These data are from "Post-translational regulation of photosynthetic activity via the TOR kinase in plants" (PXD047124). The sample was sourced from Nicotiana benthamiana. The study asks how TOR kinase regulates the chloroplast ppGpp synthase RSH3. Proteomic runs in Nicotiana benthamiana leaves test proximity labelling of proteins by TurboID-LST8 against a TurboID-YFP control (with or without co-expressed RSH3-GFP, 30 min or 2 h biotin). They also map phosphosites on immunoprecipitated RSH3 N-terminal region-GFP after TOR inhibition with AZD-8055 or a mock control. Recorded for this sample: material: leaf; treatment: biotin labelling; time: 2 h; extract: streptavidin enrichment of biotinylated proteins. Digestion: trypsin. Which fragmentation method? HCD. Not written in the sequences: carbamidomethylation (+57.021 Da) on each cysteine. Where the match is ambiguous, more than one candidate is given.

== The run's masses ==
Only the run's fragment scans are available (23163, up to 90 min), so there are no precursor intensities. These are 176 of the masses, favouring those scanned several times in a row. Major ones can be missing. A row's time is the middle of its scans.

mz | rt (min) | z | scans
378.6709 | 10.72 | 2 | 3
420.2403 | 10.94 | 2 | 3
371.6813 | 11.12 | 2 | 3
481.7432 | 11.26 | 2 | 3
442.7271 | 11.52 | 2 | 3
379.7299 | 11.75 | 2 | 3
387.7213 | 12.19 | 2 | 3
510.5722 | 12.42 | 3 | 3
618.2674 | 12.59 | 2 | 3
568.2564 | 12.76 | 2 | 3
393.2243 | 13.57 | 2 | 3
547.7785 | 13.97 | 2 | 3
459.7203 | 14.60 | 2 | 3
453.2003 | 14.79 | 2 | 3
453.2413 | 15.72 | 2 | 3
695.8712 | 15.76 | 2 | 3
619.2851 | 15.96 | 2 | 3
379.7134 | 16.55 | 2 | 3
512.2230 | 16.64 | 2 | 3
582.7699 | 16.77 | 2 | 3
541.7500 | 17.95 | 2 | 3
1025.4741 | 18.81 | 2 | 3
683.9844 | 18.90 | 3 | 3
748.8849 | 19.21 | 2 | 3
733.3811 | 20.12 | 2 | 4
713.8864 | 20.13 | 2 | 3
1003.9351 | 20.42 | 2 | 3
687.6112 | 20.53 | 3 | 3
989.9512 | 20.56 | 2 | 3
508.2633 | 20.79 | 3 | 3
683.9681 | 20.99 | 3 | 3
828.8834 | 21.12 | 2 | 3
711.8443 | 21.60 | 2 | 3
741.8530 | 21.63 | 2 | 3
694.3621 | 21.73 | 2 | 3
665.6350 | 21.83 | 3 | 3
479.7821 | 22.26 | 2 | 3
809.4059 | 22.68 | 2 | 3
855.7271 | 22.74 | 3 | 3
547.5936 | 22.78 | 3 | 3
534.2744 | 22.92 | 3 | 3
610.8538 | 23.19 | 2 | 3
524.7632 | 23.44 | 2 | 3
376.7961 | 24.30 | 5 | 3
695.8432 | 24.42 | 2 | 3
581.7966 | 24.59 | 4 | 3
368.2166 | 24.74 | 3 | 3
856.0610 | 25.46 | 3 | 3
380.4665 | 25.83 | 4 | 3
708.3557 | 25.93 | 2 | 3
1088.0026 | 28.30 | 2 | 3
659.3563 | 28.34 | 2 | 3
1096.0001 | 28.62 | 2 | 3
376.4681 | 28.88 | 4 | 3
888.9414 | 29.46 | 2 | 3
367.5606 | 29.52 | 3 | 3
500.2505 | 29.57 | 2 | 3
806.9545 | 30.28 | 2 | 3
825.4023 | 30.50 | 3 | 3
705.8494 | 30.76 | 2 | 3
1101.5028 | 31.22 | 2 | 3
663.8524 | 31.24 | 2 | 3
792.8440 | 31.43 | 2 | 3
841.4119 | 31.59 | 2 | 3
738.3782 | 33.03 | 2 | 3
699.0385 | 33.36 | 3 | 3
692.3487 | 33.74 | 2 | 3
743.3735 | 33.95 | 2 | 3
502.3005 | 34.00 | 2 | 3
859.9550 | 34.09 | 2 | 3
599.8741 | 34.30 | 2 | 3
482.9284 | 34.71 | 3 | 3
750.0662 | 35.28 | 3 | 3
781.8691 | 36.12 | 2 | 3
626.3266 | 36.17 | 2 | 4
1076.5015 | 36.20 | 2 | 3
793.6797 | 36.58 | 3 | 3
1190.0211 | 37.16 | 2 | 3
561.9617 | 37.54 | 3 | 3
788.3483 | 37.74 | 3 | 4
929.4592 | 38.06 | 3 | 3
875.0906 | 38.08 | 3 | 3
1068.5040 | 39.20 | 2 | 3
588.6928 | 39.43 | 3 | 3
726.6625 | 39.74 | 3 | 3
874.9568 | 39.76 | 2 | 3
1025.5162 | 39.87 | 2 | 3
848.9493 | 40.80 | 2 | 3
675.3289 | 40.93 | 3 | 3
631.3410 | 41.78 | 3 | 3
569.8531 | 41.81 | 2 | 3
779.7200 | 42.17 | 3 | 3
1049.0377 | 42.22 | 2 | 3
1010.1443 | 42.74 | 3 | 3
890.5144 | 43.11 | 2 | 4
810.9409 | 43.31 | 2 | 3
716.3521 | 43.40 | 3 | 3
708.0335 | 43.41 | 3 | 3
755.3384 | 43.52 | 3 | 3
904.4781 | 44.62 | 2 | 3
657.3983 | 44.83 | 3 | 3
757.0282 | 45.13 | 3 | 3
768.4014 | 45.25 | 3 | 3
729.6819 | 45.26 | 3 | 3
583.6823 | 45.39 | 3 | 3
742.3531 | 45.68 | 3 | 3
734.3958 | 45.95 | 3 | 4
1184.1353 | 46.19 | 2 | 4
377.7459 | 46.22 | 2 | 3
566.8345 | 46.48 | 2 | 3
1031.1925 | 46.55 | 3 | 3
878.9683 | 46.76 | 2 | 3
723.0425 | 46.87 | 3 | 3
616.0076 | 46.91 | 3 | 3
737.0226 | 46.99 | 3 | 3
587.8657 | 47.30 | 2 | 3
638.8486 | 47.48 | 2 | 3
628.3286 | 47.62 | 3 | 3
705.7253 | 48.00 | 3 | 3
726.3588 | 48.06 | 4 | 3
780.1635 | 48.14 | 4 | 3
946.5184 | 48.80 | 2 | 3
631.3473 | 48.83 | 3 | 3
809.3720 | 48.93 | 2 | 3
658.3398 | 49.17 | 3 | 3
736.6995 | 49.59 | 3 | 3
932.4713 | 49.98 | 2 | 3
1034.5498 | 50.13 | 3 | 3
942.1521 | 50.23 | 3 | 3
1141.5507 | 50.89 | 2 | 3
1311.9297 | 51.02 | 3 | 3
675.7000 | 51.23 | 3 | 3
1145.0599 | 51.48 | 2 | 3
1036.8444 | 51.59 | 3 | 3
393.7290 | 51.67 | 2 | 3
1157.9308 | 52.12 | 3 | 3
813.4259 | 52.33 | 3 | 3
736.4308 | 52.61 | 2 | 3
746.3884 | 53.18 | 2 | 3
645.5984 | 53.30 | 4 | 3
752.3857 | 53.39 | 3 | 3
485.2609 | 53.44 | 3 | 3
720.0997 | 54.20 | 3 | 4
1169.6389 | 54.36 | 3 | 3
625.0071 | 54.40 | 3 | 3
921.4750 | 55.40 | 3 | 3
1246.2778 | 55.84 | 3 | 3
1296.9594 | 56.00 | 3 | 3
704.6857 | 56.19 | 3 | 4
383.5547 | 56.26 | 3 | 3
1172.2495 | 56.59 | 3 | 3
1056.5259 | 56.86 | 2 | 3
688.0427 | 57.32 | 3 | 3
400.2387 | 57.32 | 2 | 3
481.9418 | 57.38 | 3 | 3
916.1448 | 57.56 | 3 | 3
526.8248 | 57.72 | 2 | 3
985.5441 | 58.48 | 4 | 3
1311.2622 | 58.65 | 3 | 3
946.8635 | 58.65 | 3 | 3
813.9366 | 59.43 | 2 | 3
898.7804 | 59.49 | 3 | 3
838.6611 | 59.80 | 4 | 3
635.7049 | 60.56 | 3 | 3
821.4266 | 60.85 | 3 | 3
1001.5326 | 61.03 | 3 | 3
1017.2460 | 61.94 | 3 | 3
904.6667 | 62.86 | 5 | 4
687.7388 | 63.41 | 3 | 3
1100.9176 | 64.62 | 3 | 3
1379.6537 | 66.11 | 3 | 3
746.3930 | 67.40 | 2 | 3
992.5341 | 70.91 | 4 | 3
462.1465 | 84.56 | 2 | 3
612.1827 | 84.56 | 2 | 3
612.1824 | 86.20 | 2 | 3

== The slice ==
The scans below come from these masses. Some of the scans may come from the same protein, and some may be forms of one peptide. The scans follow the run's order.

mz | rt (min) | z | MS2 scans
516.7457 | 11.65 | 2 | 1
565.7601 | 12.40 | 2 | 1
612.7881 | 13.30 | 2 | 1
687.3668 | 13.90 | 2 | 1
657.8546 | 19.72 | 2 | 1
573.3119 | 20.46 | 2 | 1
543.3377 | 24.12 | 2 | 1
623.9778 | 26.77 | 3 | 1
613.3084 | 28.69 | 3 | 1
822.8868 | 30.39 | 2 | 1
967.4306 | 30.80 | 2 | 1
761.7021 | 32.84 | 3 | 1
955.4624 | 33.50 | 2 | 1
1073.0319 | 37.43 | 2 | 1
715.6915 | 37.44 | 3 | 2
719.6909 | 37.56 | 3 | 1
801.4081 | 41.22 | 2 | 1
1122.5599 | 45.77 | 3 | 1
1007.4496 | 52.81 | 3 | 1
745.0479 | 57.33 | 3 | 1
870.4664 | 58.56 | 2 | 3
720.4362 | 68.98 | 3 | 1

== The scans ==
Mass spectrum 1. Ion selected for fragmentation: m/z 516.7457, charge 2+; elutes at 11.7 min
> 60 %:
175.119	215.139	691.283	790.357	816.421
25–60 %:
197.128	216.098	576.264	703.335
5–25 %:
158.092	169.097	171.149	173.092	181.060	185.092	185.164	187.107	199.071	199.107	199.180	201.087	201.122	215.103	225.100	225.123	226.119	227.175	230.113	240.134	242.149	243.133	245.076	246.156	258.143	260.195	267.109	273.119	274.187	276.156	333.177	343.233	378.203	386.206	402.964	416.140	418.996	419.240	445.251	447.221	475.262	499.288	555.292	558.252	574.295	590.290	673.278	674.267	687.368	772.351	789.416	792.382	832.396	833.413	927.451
Ion assignments:
ion	m/z
y2	276.16
y3	333.18
y4	447.22
y5	576.26
y6	691.28
y7	790.36
b2	243.13
y2-H2O	258.14
y5-H2O	558.25
y6-H2O	673.28
y6-NH3	674.27
y7-H2O	772.35
b2-H2O	225.12
a2	215.14
int(DENG)	416.14
Peptide: EIVDENGEK, almost certain
Looks chimeric with: SQLEEQAAR [z=2] - y1 175.12, b2 216.10, y2 246.16, y4 445.25, y5 574.30, y6 703.34, y7 816.42

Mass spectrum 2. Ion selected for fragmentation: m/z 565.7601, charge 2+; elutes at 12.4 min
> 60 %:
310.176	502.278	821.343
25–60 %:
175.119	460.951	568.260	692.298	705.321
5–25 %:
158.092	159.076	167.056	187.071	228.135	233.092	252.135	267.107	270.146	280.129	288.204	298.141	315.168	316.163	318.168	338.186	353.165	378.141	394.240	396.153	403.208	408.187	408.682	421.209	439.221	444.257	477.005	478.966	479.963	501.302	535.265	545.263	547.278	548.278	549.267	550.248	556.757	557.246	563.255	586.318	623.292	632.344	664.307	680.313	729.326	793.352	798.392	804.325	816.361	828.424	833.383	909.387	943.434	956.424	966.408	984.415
Ion assignments:
ion	m/z
y2	310.18
y3	439.22
y4	568.26
y5	705.32
y5++	353.17
y6	833.38
b3	298.14
b5	563.26
b6	692.30
b7	821.34
b8	984.42
y3-H2O	421.21
y4-H2O	550.25
y6-NH3	816.36
y6-NH3++	408.68
b3-H2O	280.13
b4-H2O	408.19
b7-NH3	804.33
b8-H2O	966.41
a3	270.15
a5	535.27
a6	664.31
a7	793.35
parent-H2O++	556.76
parent-NH3++	557.25
int(VQ)	228.14
int(HE)	267.11
int(SVQ)	315.17
int(HEE-H2O)	378.14
int(HEE)	396.15
Peptide: [Gln->pyro-Glu]-QSVQHEEYK, almost certain

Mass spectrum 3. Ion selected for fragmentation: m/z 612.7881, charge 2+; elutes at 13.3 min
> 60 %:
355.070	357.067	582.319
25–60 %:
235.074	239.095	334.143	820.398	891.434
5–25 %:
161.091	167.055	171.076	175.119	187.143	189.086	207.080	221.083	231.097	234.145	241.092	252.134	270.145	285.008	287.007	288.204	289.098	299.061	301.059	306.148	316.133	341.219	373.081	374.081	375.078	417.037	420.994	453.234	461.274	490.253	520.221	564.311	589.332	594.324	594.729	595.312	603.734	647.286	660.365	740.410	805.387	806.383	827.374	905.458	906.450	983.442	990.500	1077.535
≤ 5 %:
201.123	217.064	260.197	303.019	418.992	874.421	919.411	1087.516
Ion assignments:
ion	m/z
y2	234.15
y4	461.27
y5	589.33
y6	660.37
y7	820.40
y8	891.43
y9	990.50
y10	1077.54
b2	235.07
b3	334.14
b2-CH4SO	171.08
b2-H2O	217.06
b3-CH4SO	270.15
b3-H2O	316.13
a2	207.08
a3	306.15
Peptide: M[Oxidation]SVACAQNLSK, almost certain

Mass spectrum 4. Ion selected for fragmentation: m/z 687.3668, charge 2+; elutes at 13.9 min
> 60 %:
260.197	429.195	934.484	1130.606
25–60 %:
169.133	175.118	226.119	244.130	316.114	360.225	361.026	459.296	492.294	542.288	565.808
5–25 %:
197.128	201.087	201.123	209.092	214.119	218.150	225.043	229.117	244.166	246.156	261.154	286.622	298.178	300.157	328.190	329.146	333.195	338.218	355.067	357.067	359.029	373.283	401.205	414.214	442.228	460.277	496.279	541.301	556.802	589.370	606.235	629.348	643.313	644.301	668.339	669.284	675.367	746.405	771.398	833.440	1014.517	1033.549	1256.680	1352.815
Ion assignments:
ion	m/z
y2	261.15
y3	360.23
y6	675.37
y7	746.41
y8	833.44
y9	934.48
y10	1033.55
y11	1130.61
y11++	565.81
b2	244.13
b5	541.30
b10	1014.52
y11-H2O++	556.80
b2-H2O	226.12
int(PVT)	298.18
int(DVN)	329.15
Peptide: DKPVTSATVDVNK, almost certain

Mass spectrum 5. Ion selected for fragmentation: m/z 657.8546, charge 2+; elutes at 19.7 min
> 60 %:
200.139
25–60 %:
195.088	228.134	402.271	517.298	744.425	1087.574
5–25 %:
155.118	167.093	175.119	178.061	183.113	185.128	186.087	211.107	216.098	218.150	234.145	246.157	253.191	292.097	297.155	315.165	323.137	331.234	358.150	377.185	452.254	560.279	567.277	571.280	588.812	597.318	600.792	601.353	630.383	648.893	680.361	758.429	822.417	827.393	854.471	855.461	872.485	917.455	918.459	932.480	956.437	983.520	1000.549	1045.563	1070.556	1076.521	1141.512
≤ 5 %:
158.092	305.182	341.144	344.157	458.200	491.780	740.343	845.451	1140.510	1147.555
Ion assignments:
ion	m/z
y2	218.15
y3	331.23
y4	402.27
y5	517.30
y6	630.38
y7	744.43
y8	872.49
y9	1000.55
y10	1087.57
b2	228.13
b3	315.17
b5	571.28
y8-NH3	855.46
y9-NH3	983.52
y10-NH3	1070.56
b2-NH3	211.11
b3-H2O	297.16
a2	200.14
int(AL)	185.13
int(SQ)	216.10
int(SQQ)	344.16
int(SQQN)	458.20
Peptide: NLSQQNLN[Deamidated]ALAK, almost certain

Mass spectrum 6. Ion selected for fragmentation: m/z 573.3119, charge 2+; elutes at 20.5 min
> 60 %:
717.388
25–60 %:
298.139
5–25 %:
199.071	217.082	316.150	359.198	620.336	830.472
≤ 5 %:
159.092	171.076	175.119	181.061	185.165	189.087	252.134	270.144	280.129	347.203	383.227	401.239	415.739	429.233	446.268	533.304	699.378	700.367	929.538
Ion assignments:
ion	m/z
y1	175.12
y3	347.20
y4	446.27
y5	533.30
y6	620.34
y7	717.39
y7++	359.20
y8	830.47
y8++	415.74
y9	929.54
b2	217.08
b3	316.15
b4	429.23
y7-H2O	699.38
y7-NH3	700.37
b2-H2O	199.07
b3-H2O	298.14
a2	189.09
a4	401.24
Peptide: ESVLPSSVTAR, almost certain

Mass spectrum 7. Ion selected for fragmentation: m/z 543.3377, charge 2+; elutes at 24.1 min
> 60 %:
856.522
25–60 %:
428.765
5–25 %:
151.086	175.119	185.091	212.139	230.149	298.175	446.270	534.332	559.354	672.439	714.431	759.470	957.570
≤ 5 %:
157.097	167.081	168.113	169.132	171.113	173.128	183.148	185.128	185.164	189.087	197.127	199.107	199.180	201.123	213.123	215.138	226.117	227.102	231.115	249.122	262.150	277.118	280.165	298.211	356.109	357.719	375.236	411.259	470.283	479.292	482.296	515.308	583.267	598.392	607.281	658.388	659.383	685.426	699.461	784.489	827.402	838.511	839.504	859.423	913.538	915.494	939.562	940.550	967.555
Ion assignments:
ion	m/z
y1	175.12
y2	262.15
y3	375.24
y4	446.27
y5	559.35
y6	672.44
y7	759.47
y8	856.52
y8++	428.77
y9	957.57
y9++	479.29
b2	230.15
y8-H2O	838.51
y8-NH3	839.50
y9-H2O	939.56
y9-NH3	940.55
y9-H2O++	470.28
b2-H2O	212.14
b2-NH3	213.12
parent-H2O++	534.33
int(PS-CO)	157.10
int(PS-H2O)	167.08
int(TP-CO)	171.11
int(SI-CO)	173.13
int(PS)	185.09
int(LA)	185.13
int(TP)	199.11
int(SI)	201.12
int(PSI-H2O)	280.17
int(PSI)	298.18
int(ILA)	298.21
int(PSIL)	411.26
int(PSILA)	482.30
Peptide: KTPSILALSR, almost certain

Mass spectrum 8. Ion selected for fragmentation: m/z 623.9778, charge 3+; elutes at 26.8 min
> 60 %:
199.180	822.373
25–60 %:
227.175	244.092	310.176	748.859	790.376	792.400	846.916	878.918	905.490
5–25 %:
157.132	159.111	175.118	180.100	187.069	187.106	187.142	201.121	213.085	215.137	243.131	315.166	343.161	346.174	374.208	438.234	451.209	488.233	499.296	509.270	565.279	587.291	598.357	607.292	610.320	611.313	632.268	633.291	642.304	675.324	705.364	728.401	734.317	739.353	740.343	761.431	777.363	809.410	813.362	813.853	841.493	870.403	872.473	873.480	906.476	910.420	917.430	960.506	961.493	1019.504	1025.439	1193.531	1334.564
Ion assignments:
ion	m/z
y2	310.18
y4	438.23
y5	509.27
y6	610.32
y7	739.35
y9	910.42
y10	1025.44
y12	1193.53
y13++	675.32
y14++	748.86
y15++	822.37
y16++	878.92
b2	227.18
b3	374.21
b8	960.51
y14-NH3++	740.34
y15-CH4SO++	790.38
y15-H2O++	813.36
y15-NH3++	813.85
y16-CH4SO++	846.92
y16-NH3++	870.40
a2	199.18
int(AD)	187.07
int(NE)	244.09
int(M[Oxidation]FR)	451.21
Peptide: ILM[Oxidation]FRPADGNETAGAYK, almost certain

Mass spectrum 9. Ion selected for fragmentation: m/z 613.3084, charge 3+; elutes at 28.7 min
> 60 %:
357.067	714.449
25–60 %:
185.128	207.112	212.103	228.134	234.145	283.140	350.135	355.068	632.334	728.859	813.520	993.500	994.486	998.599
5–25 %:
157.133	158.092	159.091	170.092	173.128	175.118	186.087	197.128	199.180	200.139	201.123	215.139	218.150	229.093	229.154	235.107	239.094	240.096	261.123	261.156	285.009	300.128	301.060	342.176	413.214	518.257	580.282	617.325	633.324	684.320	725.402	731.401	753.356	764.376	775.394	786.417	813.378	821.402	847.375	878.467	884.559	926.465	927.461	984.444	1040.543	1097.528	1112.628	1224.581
Ion assignments:
ion	m/z
y2	234.15
y6	684.32
y7	847.38
y8	984.44
y9	1097.53
y12++	728.86
y13++	764.38
y14++	821.40
y15+++	580.28
b2	197.13
Peptide: VPNAPYVLHYTAYDSK, highly likely

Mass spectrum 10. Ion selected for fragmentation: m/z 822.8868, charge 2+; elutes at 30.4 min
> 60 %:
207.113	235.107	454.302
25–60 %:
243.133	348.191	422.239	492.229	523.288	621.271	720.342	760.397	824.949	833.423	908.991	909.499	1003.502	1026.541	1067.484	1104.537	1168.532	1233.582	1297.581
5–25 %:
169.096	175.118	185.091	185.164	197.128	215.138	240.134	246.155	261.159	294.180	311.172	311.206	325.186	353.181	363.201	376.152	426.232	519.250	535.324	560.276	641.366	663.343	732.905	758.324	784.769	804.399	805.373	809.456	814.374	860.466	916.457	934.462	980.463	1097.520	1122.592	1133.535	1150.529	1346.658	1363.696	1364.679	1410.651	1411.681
Ion assignments:
ion	m/z
y4	492.23
y5	621.27
y6	720.34
y7	833.42
y8	980.46
y9	1067.48
y10	1168.53
y11	1297.58
y12	1410.65
b2	235.11
b3	348.19
y8-CH4SO	916.46
y10-CH4SO	1104.54
y10-H2O	1150.53
y11-CH4SO	1233.58
y12-CH4SO	1346.66
b5-H2O	560.28
a2	207.11
parent-NH3++	814.37
Peptide: SFLETSM[Oxidation]LVESEEK, almost certain

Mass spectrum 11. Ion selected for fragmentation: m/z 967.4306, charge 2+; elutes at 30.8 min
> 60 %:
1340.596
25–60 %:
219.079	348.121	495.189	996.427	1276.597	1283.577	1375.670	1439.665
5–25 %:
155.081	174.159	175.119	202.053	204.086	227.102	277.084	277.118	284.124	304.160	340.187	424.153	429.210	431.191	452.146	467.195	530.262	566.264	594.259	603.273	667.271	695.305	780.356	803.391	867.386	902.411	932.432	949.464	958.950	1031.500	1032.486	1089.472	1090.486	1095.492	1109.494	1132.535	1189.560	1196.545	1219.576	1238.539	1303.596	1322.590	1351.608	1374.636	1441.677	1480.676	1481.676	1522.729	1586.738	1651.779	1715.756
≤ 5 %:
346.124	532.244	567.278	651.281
Ion assignments:
ion	m/z
y1	175.12
y2	304.16
y5	667.27
y6	780.36
y7	867.39
y8	996.43
y9	1095.49
y10	1196.55
y11	1283.58
y12	1340.60
y13	1439.67
y14	1586.74
b2	219.08
b3	348.12
b4	495.19
b5	594.26
b6	651.28
y5-CH4SO	603.27
y7-CH4SO	803.39
y8-CH4SO	932.43
y9-CH4SO	1031.50
y11-CH4SO	1219.58
y12-CH4SO	1276.60
y12-H2O	1322.59
y13-CH4SO	1375.67
y14-CH4SO	1522.73
y15-CH4SO	1651.78
b2-CH4SO	155.08
b3-CH4SO	284.12
b4-CH4SO	431.19
b5-CH4SO	530.26
a4	467.20
a5	566.26
int(M[Oxidation]E)	277.08
int(EF)	277.12
int(M[Oxidation]EF)	424.15
Peptide: AM[Oxidation]EFVGSTVESLSM[Oxidation]EER, almost certain

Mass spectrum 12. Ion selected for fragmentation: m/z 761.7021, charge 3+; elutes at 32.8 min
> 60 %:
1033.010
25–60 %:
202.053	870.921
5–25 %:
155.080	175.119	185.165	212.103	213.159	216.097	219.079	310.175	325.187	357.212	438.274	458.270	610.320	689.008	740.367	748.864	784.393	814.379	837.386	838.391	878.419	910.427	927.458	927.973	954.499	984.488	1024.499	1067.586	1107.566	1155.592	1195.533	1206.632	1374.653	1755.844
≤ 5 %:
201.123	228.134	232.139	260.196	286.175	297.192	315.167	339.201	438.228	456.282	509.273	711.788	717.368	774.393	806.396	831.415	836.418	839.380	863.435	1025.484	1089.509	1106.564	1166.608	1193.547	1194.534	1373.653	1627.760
Against scan 8, the neutral mass is about 413.17 Da heavier. Shared peaks include scan 8's y2, y4, y5, y6, y9, y12 and y14++. Shifted by that mass: scan 8's b8 to 1373.65 (b12 here).
Ion assignments:
ion	m/z
y2	310.18
y4	438.23
y5	509.27
y6	610.32
y9	910.43
y12	1193.55
y14++	748.86
y15	1627.76
y15++	814.38
y16++	870.92
y17++	927.46
y18++	984.49
y19++	1033.01
y19+++	689.01
b2	219.08
b12	1373.65
b15++	837.39
y19-NH3++	1024.50
b2-CH4SO	155.08
parent-CH4SO+++	740.37
int(PN)	212.10
int(NI)	228.13
int(PNI)	325.19
Peptide: AM[Oxidation]PNILMFRPADGNETAGAYK, almost certain

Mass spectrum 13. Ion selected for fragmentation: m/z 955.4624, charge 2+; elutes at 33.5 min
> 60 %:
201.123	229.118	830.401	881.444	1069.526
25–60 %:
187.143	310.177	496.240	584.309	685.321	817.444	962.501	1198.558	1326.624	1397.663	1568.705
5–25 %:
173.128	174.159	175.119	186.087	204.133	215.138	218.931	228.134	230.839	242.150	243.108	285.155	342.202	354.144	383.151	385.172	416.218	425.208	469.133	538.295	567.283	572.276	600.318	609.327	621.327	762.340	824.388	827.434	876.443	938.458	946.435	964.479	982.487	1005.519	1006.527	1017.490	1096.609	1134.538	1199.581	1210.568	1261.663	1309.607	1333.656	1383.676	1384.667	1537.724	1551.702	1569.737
Ion assignments:
ion	m/z
y2	310.18
y3	425.21
y4	538.30
y5	685.32
y7	881.44
y8	982.49
y9	1069.53
y10	1198.56
y11	1326.62
y12	1397.66
y14	1568.71
b2	229.12
b3	342.20
b6	584.31
y5-CH4SO	621.33
y7-CH4SO	817.44
y8-H2O	964.48
y9-CH4SO	1005.52
y11-NH3	1309.61
y12-CH4SO	1333.66
y14-NH3	1551.70
b5-NH3	496.24
b6-NH3	567.28
b8-NH3	824.39
a2	201.12
int(NA)	186.09
int(GNA)	243.11
int(IGN)	285.16
int(PVM[Oxidation]LD)	572.28
y9-CH4SO isotope	1006.53
Peptide: DLIGNAQESTPVM[Oxidation]LDYK, almost certain

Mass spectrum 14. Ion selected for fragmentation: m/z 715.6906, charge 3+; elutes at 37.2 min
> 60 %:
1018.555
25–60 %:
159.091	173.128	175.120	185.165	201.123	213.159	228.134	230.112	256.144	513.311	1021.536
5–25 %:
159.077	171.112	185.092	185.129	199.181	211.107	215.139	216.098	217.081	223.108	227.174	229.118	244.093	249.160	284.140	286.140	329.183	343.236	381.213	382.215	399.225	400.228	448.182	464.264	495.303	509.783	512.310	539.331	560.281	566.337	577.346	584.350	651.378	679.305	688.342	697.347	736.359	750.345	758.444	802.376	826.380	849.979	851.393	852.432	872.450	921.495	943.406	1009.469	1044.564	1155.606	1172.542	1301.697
Ion assignments:
ion	m/z
y7	758.44
y8	921.50
y9	1018.56
y9++	509.78
y11	1301.70
b2	201.12
b3	329.18
y5-H2O	513.31
b8-H2O	826.38
a2	173.13
imm W	159.09
Peptide: TVQSDNAQPWPYLNEALAK, highly likely

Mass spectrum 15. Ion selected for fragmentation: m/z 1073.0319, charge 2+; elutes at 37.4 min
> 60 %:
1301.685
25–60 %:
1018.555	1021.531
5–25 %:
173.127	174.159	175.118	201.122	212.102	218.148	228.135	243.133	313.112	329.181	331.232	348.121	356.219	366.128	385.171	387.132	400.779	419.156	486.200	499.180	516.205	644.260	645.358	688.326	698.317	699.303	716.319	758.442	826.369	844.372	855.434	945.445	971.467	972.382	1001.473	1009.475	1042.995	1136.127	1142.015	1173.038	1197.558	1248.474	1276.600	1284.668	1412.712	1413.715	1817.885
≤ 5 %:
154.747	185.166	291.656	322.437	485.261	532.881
The same neutral mass as scan 14, at another charge and at about the same time. The peaks in common include scan 14's b2, b3, y7, y9 and y11.
Ion assignments:
ion	m/z
y2	218.15
y3	331.23
y6	645.36
y7	758.44
y9	1018.56
y11	1301.69
b2	201.12
b3	329.18
b7	716.32
b8	844.37
y11-NH3	1284.67
y12-NH3	1412.71
b7-H2O	698.32
b7-NH3	699.30
b8-H2O	826.37
a2	173.13
a7	688.33
int(VQ)	228.14
y12-NH3 isotope	1413.72
Peptide: TVQSDNAQPWPYLNEALAK, almost certain

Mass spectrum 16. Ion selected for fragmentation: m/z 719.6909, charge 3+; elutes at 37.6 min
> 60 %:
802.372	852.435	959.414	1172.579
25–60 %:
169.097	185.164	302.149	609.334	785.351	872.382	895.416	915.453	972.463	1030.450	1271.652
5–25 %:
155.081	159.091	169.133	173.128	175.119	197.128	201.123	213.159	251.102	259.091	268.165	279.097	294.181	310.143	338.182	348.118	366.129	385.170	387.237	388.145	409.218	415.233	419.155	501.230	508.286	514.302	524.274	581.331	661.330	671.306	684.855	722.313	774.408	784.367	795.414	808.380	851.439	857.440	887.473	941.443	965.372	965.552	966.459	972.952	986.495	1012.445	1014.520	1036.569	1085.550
Ion assignments:
ion	m/z
y2	310.14
y4	524.27
y5	671.31
y6	785.35
y7	872.38
y8	959.41
y9	1030.45
y19++	972.95
b2	213.16
b5	514.30
b11	1014.52
y7-CH4SO	808.38
y8-CH4SO	895.42
y9-CH4SO	966.46
y9-H2O	1012.45
a2	185.16
int(LPG)	268.17
int(PGF)	302.15
int(LPGF)	415.23
Peptide: VLPGFLGGSADLASSNM[Oxidation]TLM[Dioxidation]K, highly likely

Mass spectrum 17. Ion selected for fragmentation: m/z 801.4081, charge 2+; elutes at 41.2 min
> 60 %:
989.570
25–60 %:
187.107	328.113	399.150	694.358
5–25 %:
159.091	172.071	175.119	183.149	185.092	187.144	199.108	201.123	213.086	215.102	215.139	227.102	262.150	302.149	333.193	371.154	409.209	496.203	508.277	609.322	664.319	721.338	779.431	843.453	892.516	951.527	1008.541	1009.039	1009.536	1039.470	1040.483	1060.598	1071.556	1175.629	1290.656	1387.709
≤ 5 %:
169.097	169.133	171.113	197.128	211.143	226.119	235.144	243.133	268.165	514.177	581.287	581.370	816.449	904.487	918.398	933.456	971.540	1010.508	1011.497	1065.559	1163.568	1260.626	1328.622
Ion assignments:
ion	m/z
y3	409.21
y4	508.28
y5	609.32
y7	779.43
y8	892.52
y9	989.57
y10	1060.60
y11	1175.63
y12	1290.66
y13	1387.71
y13++	694.36
b2	215.10
a2	187.11
int(AP)	169.10
int(VP-CO)	169.13
int(LG)	171.11
int(PL-CO)	183.15
int(PD-CO)	185.09
int(LT-CO)	187.14
int(VP)	197.13
int(TV)	201.12
int(PL)	211.14
int(PD)	213.09
int(LT)	215.14
int(PLG)	268.17
int(PDD)	328.11
int(PDDA)	399.15
int(PDDAP)	496.20
int(PLGLTV)	581.37
Peptide: N[Deamidated]VPDDAPLGLTVFDK, highly likely

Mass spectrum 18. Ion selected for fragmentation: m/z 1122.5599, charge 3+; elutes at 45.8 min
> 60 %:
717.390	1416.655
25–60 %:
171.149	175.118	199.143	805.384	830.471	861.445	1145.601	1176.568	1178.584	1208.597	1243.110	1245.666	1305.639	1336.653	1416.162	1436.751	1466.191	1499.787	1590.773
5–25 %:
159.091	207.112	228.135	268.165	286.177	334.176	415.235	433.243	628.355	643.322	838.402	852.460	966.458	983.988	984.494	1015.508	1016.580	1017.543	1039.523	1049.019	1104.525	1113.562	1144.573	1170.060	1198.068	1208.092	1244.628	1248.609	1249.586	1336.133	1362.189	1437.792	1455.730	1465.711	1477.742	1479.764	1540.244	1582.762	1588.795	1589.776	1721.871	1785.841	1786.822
Ion assignments:
ion	m/z
y1	175.12
y7	717.39
y8	830.47
y10	1016.58
y11	1145.60
y13	1436.75
y18++	983.99
y21++	1178.58
y22++	1243.11
y23++	1336.13
y24++	1416.16
y25++	1465.71
y27++	1582.76
b2	199.14
b3	286.18
b4	433.24
y12-H2O++	628.36
y19-H2O++	1039.52
y21-NH3++	1170.06
b3-H2O	268.17
b4-H2O	415.24
b10-H2O	1249.59
a2	171.15
int(VSF)	334.18
imm W	159.09
y18++ isotope	984.49
y24++ isotope	1416.66
Peptide: VVSFVCWELFEEQSADYKESVLPSSVTAR at M+3, highly likely

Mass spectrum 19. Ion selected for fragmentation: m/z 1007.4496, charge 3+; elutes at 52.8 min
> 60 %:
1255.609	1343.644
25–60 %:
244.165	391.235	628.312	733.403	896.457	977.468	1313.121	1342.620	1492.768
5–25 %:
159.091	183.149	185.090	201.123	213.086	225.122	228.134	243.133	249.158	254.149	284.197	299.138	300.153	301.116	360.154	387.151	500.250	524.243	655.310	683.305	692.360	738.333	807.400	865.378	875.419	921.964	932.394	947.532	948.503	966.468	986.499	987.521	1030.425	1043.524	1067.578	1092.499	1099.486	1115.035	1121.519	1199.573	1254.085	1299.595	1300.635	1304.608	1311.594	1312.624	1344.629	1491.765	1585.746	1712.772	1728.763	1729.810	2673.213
Ion assignments:
ion	m/z
y2	244.17
y3	391.24
y6	733.40
y7	896.46
y8	1043.52
y10	1255.61
y10++	628.31
y15	1728.76
b5	683.31
b8	1030.43
b7-H2O	865.38
a2	299.14
a5	655.31
int(PDF)	360.15
int(VGDD)	387.15
imm W	159.09
Peptide: YYENLAEM[Oxidation]YVGDDVSPDFYGWVFPK, highly likely

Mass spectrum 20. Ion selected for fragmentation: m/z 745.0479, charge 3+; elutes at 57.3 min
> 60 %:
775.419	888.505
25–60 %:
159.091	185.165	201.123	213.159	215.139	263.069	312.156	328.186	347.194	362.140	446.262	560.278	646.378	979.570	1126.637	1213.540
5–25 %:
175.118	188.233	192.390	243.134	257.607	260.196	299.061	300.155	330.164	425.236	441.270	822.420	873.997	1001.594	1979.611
Ion assignments:
ion	m/z
y3	347.19
y4	446.26
y6	646.38
y7	775.42
y8	888.51
y9	1001.59
b2	213.16
b3	328.19
b4	441.27
y3-NH3	330.16
b11-H2O	1213.54
a2	185.17
int(SL)	201.12
int(LE-CO)	215.14
int(LE)	243.13
int(VAE)	300.16
Peptide: VLDLLEDACDSLLESIVAEK at M+1, highly likely

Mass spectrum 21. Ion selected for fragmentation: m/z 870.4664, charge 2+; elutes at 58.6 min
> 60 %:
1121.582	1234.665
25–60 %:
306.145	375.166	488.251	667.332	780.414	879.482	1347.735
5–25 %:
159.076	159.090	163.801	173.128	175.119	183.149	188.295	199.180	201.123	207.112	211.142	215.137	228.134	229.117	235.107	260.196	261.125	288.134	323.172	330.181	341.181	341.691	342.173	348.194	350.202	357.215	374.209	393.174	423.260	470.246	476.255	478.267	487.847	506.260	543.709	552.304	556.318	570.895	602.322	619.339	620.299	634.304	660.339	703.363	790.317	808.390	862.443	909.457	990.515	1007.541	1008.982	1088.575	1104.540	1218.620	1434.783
Ion assignments:
ion	m/z
y2	260.20
y3	423.26
y4	552.30
y5	667.33
y6	780.41
y7	879.48
y8	1007.54
y9	1121.58
y10	1234.67
y12	1434.78
b2	159.08
b3	306.15
b4	393.17
b5	506.26
b6	619.34
y8-NH3	990.52
b3-H2O	288.13
b4-H2O	375.17
b5-H2O	488.25
a5	478.27
int(SL-CO)	173.13
int(SL)	201.12
int(FS-CO)	207.11
int(LN)	228.13
int(LD)	229.12
int(FS)	235.11
int(FSL-H2O)	330.18
int(FSL)	348.19
Peptide: SAFSLLNQVLDEYLK, almost certain

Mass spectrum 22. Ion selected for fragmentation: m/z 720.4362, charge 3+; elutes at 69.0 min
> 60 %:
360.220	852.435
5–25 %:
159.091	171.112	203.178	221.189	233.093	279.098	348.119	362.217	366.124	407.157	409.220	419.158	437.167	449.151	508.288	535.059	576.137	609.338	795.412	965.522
Ion assignments: no ion series assigned
Peptide: no confident match

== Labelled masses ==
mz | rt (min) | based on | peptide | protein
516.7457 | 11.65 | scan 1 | EIVDENGEK | Protein TIC 55, chloroplastic (A0A1U7VWH9)
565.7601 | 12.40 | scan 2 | [Gln->pyro-Glu]-QSVQHEEYK | VAMP-like protein YKT61 (A0A1U7VGJ5)
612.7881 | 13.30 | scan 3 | M[Oxidation]SVACAQNLSK | Acyl-coenzyme A oxidase (A0A1U7X3Q7)
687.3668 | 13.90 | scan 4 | DKPVTSATVDVNK | Uncharacterized protein LOC104219443 (A0A1U7VU12)
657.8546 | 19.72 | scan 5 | NLSQQNLN[Deamidated]ALAK | transketolase (A0A1U7WM95)
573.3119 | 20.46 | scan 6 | ESVLPSSVTAR | transketolase (A0A1U7WM95)
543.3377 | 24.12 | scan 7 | KTPSILALSR | transketolase (A0A1U7WM95)
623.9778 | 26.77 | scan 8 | ILM[Oxidation]FRPADGNETAGAYK | transketolase (A0A1U7WM95)
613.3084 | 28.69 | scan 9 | VPNAPYVLHYTAYDSK | a variant or close relative of CHLP
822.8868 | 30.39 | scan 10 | SFLETSM[Oxidation]LVESEEK | 4-alpha-glucanotransferase DPE2 (A0AC58TLN6)
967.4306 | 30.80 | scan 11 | AM[Oxidation]EFVGSTVESLSM[Oxidation]EER | 3-isopropylmalate dehydratase large subunit, chloroplastic-like (A0AC58SN93)
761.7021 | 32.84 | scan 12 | AM[Oxidation]PNILMFRPADGNETAGAYK | transketolase (A0A1U7WM95)
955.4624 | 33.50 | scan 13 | DLIGNAQESTPVM[Oxidation]LDYK | Phosphoserine aminotransferase (A0A1U7Y0M1)
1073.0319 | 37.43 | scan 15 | TVQSDNAQPWPYLNEALAK | VAMP-like protein YKT61 (A0A1U7VGJ5)
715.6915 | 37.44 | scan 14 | TVQSDNAQPWPYLNEALAK | VAMP-like protein YKT61 (A0A1U7VGJ5)
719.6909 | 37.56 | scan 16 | VLPGFLGGSADLASSNM[Oxidation]TLM[Dioxidation]K | transketolase (A0A1U7WM95)
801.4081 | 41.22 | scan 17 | N[Deamidated]VPDDAPLGLTVFDK | Protein TIC 55, chloroplastic (A0A1U7VWH9)
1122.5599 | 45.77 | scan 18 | VVSFVCWELFEEQSADYKESVLPSSVTAR at M+3 | transketolase (A0A1U7WM95)
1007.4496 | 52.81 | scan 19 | YYENLAEM[Oxidation]YVGDDVSPDFYGWVFPK | CHLP
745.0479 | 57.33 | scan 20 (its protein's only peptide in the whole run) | VLDLLEDACDSLLESIVAEK at M+1 | acid phosphatase (A0A1U7XWJ3) (rests on one peptide)
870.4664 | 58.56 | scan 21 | SAFSLLNQVLDEYLK | VAMP-like protein YKT61 (A0A1U7VGJ5)
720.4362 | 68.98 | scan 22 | not assigned | -

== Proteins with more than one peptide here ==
- Scans 1 and 17: 2 peptides of Protein TIC 55, chloroplastic (LOC104221378, A0A1U7VWH9, Nicotiana sylvestris). These scans cover residues 110-124 and 321-329 of its 557 residues.
- Scans 2, 14, 15 and 21: 3 peptides of VAMP-like protein YKT61 (LOC104218412, A0A1U7VGJ5, Nicotiana sylvestris). These scans cover residues 59-67, 90-104 and 112-130 of its 199 residues.
- Scans 5, 6, 7, 8, 12, 16 and 18: 7 peptides of transketolase (LOC104230044, A0A1U7WM95, Nicotiana sylvestris). These scans cover residues 435-467, 562-582, 589-598 and 658-686 of its 741 residues.
- Scans 9 and 19: 2 peptides of Geranylgeranyl diphosphate reductase, chloroplastic (CHLP, Q9ZS34, Nicotiana tabacum) or of its close relatives.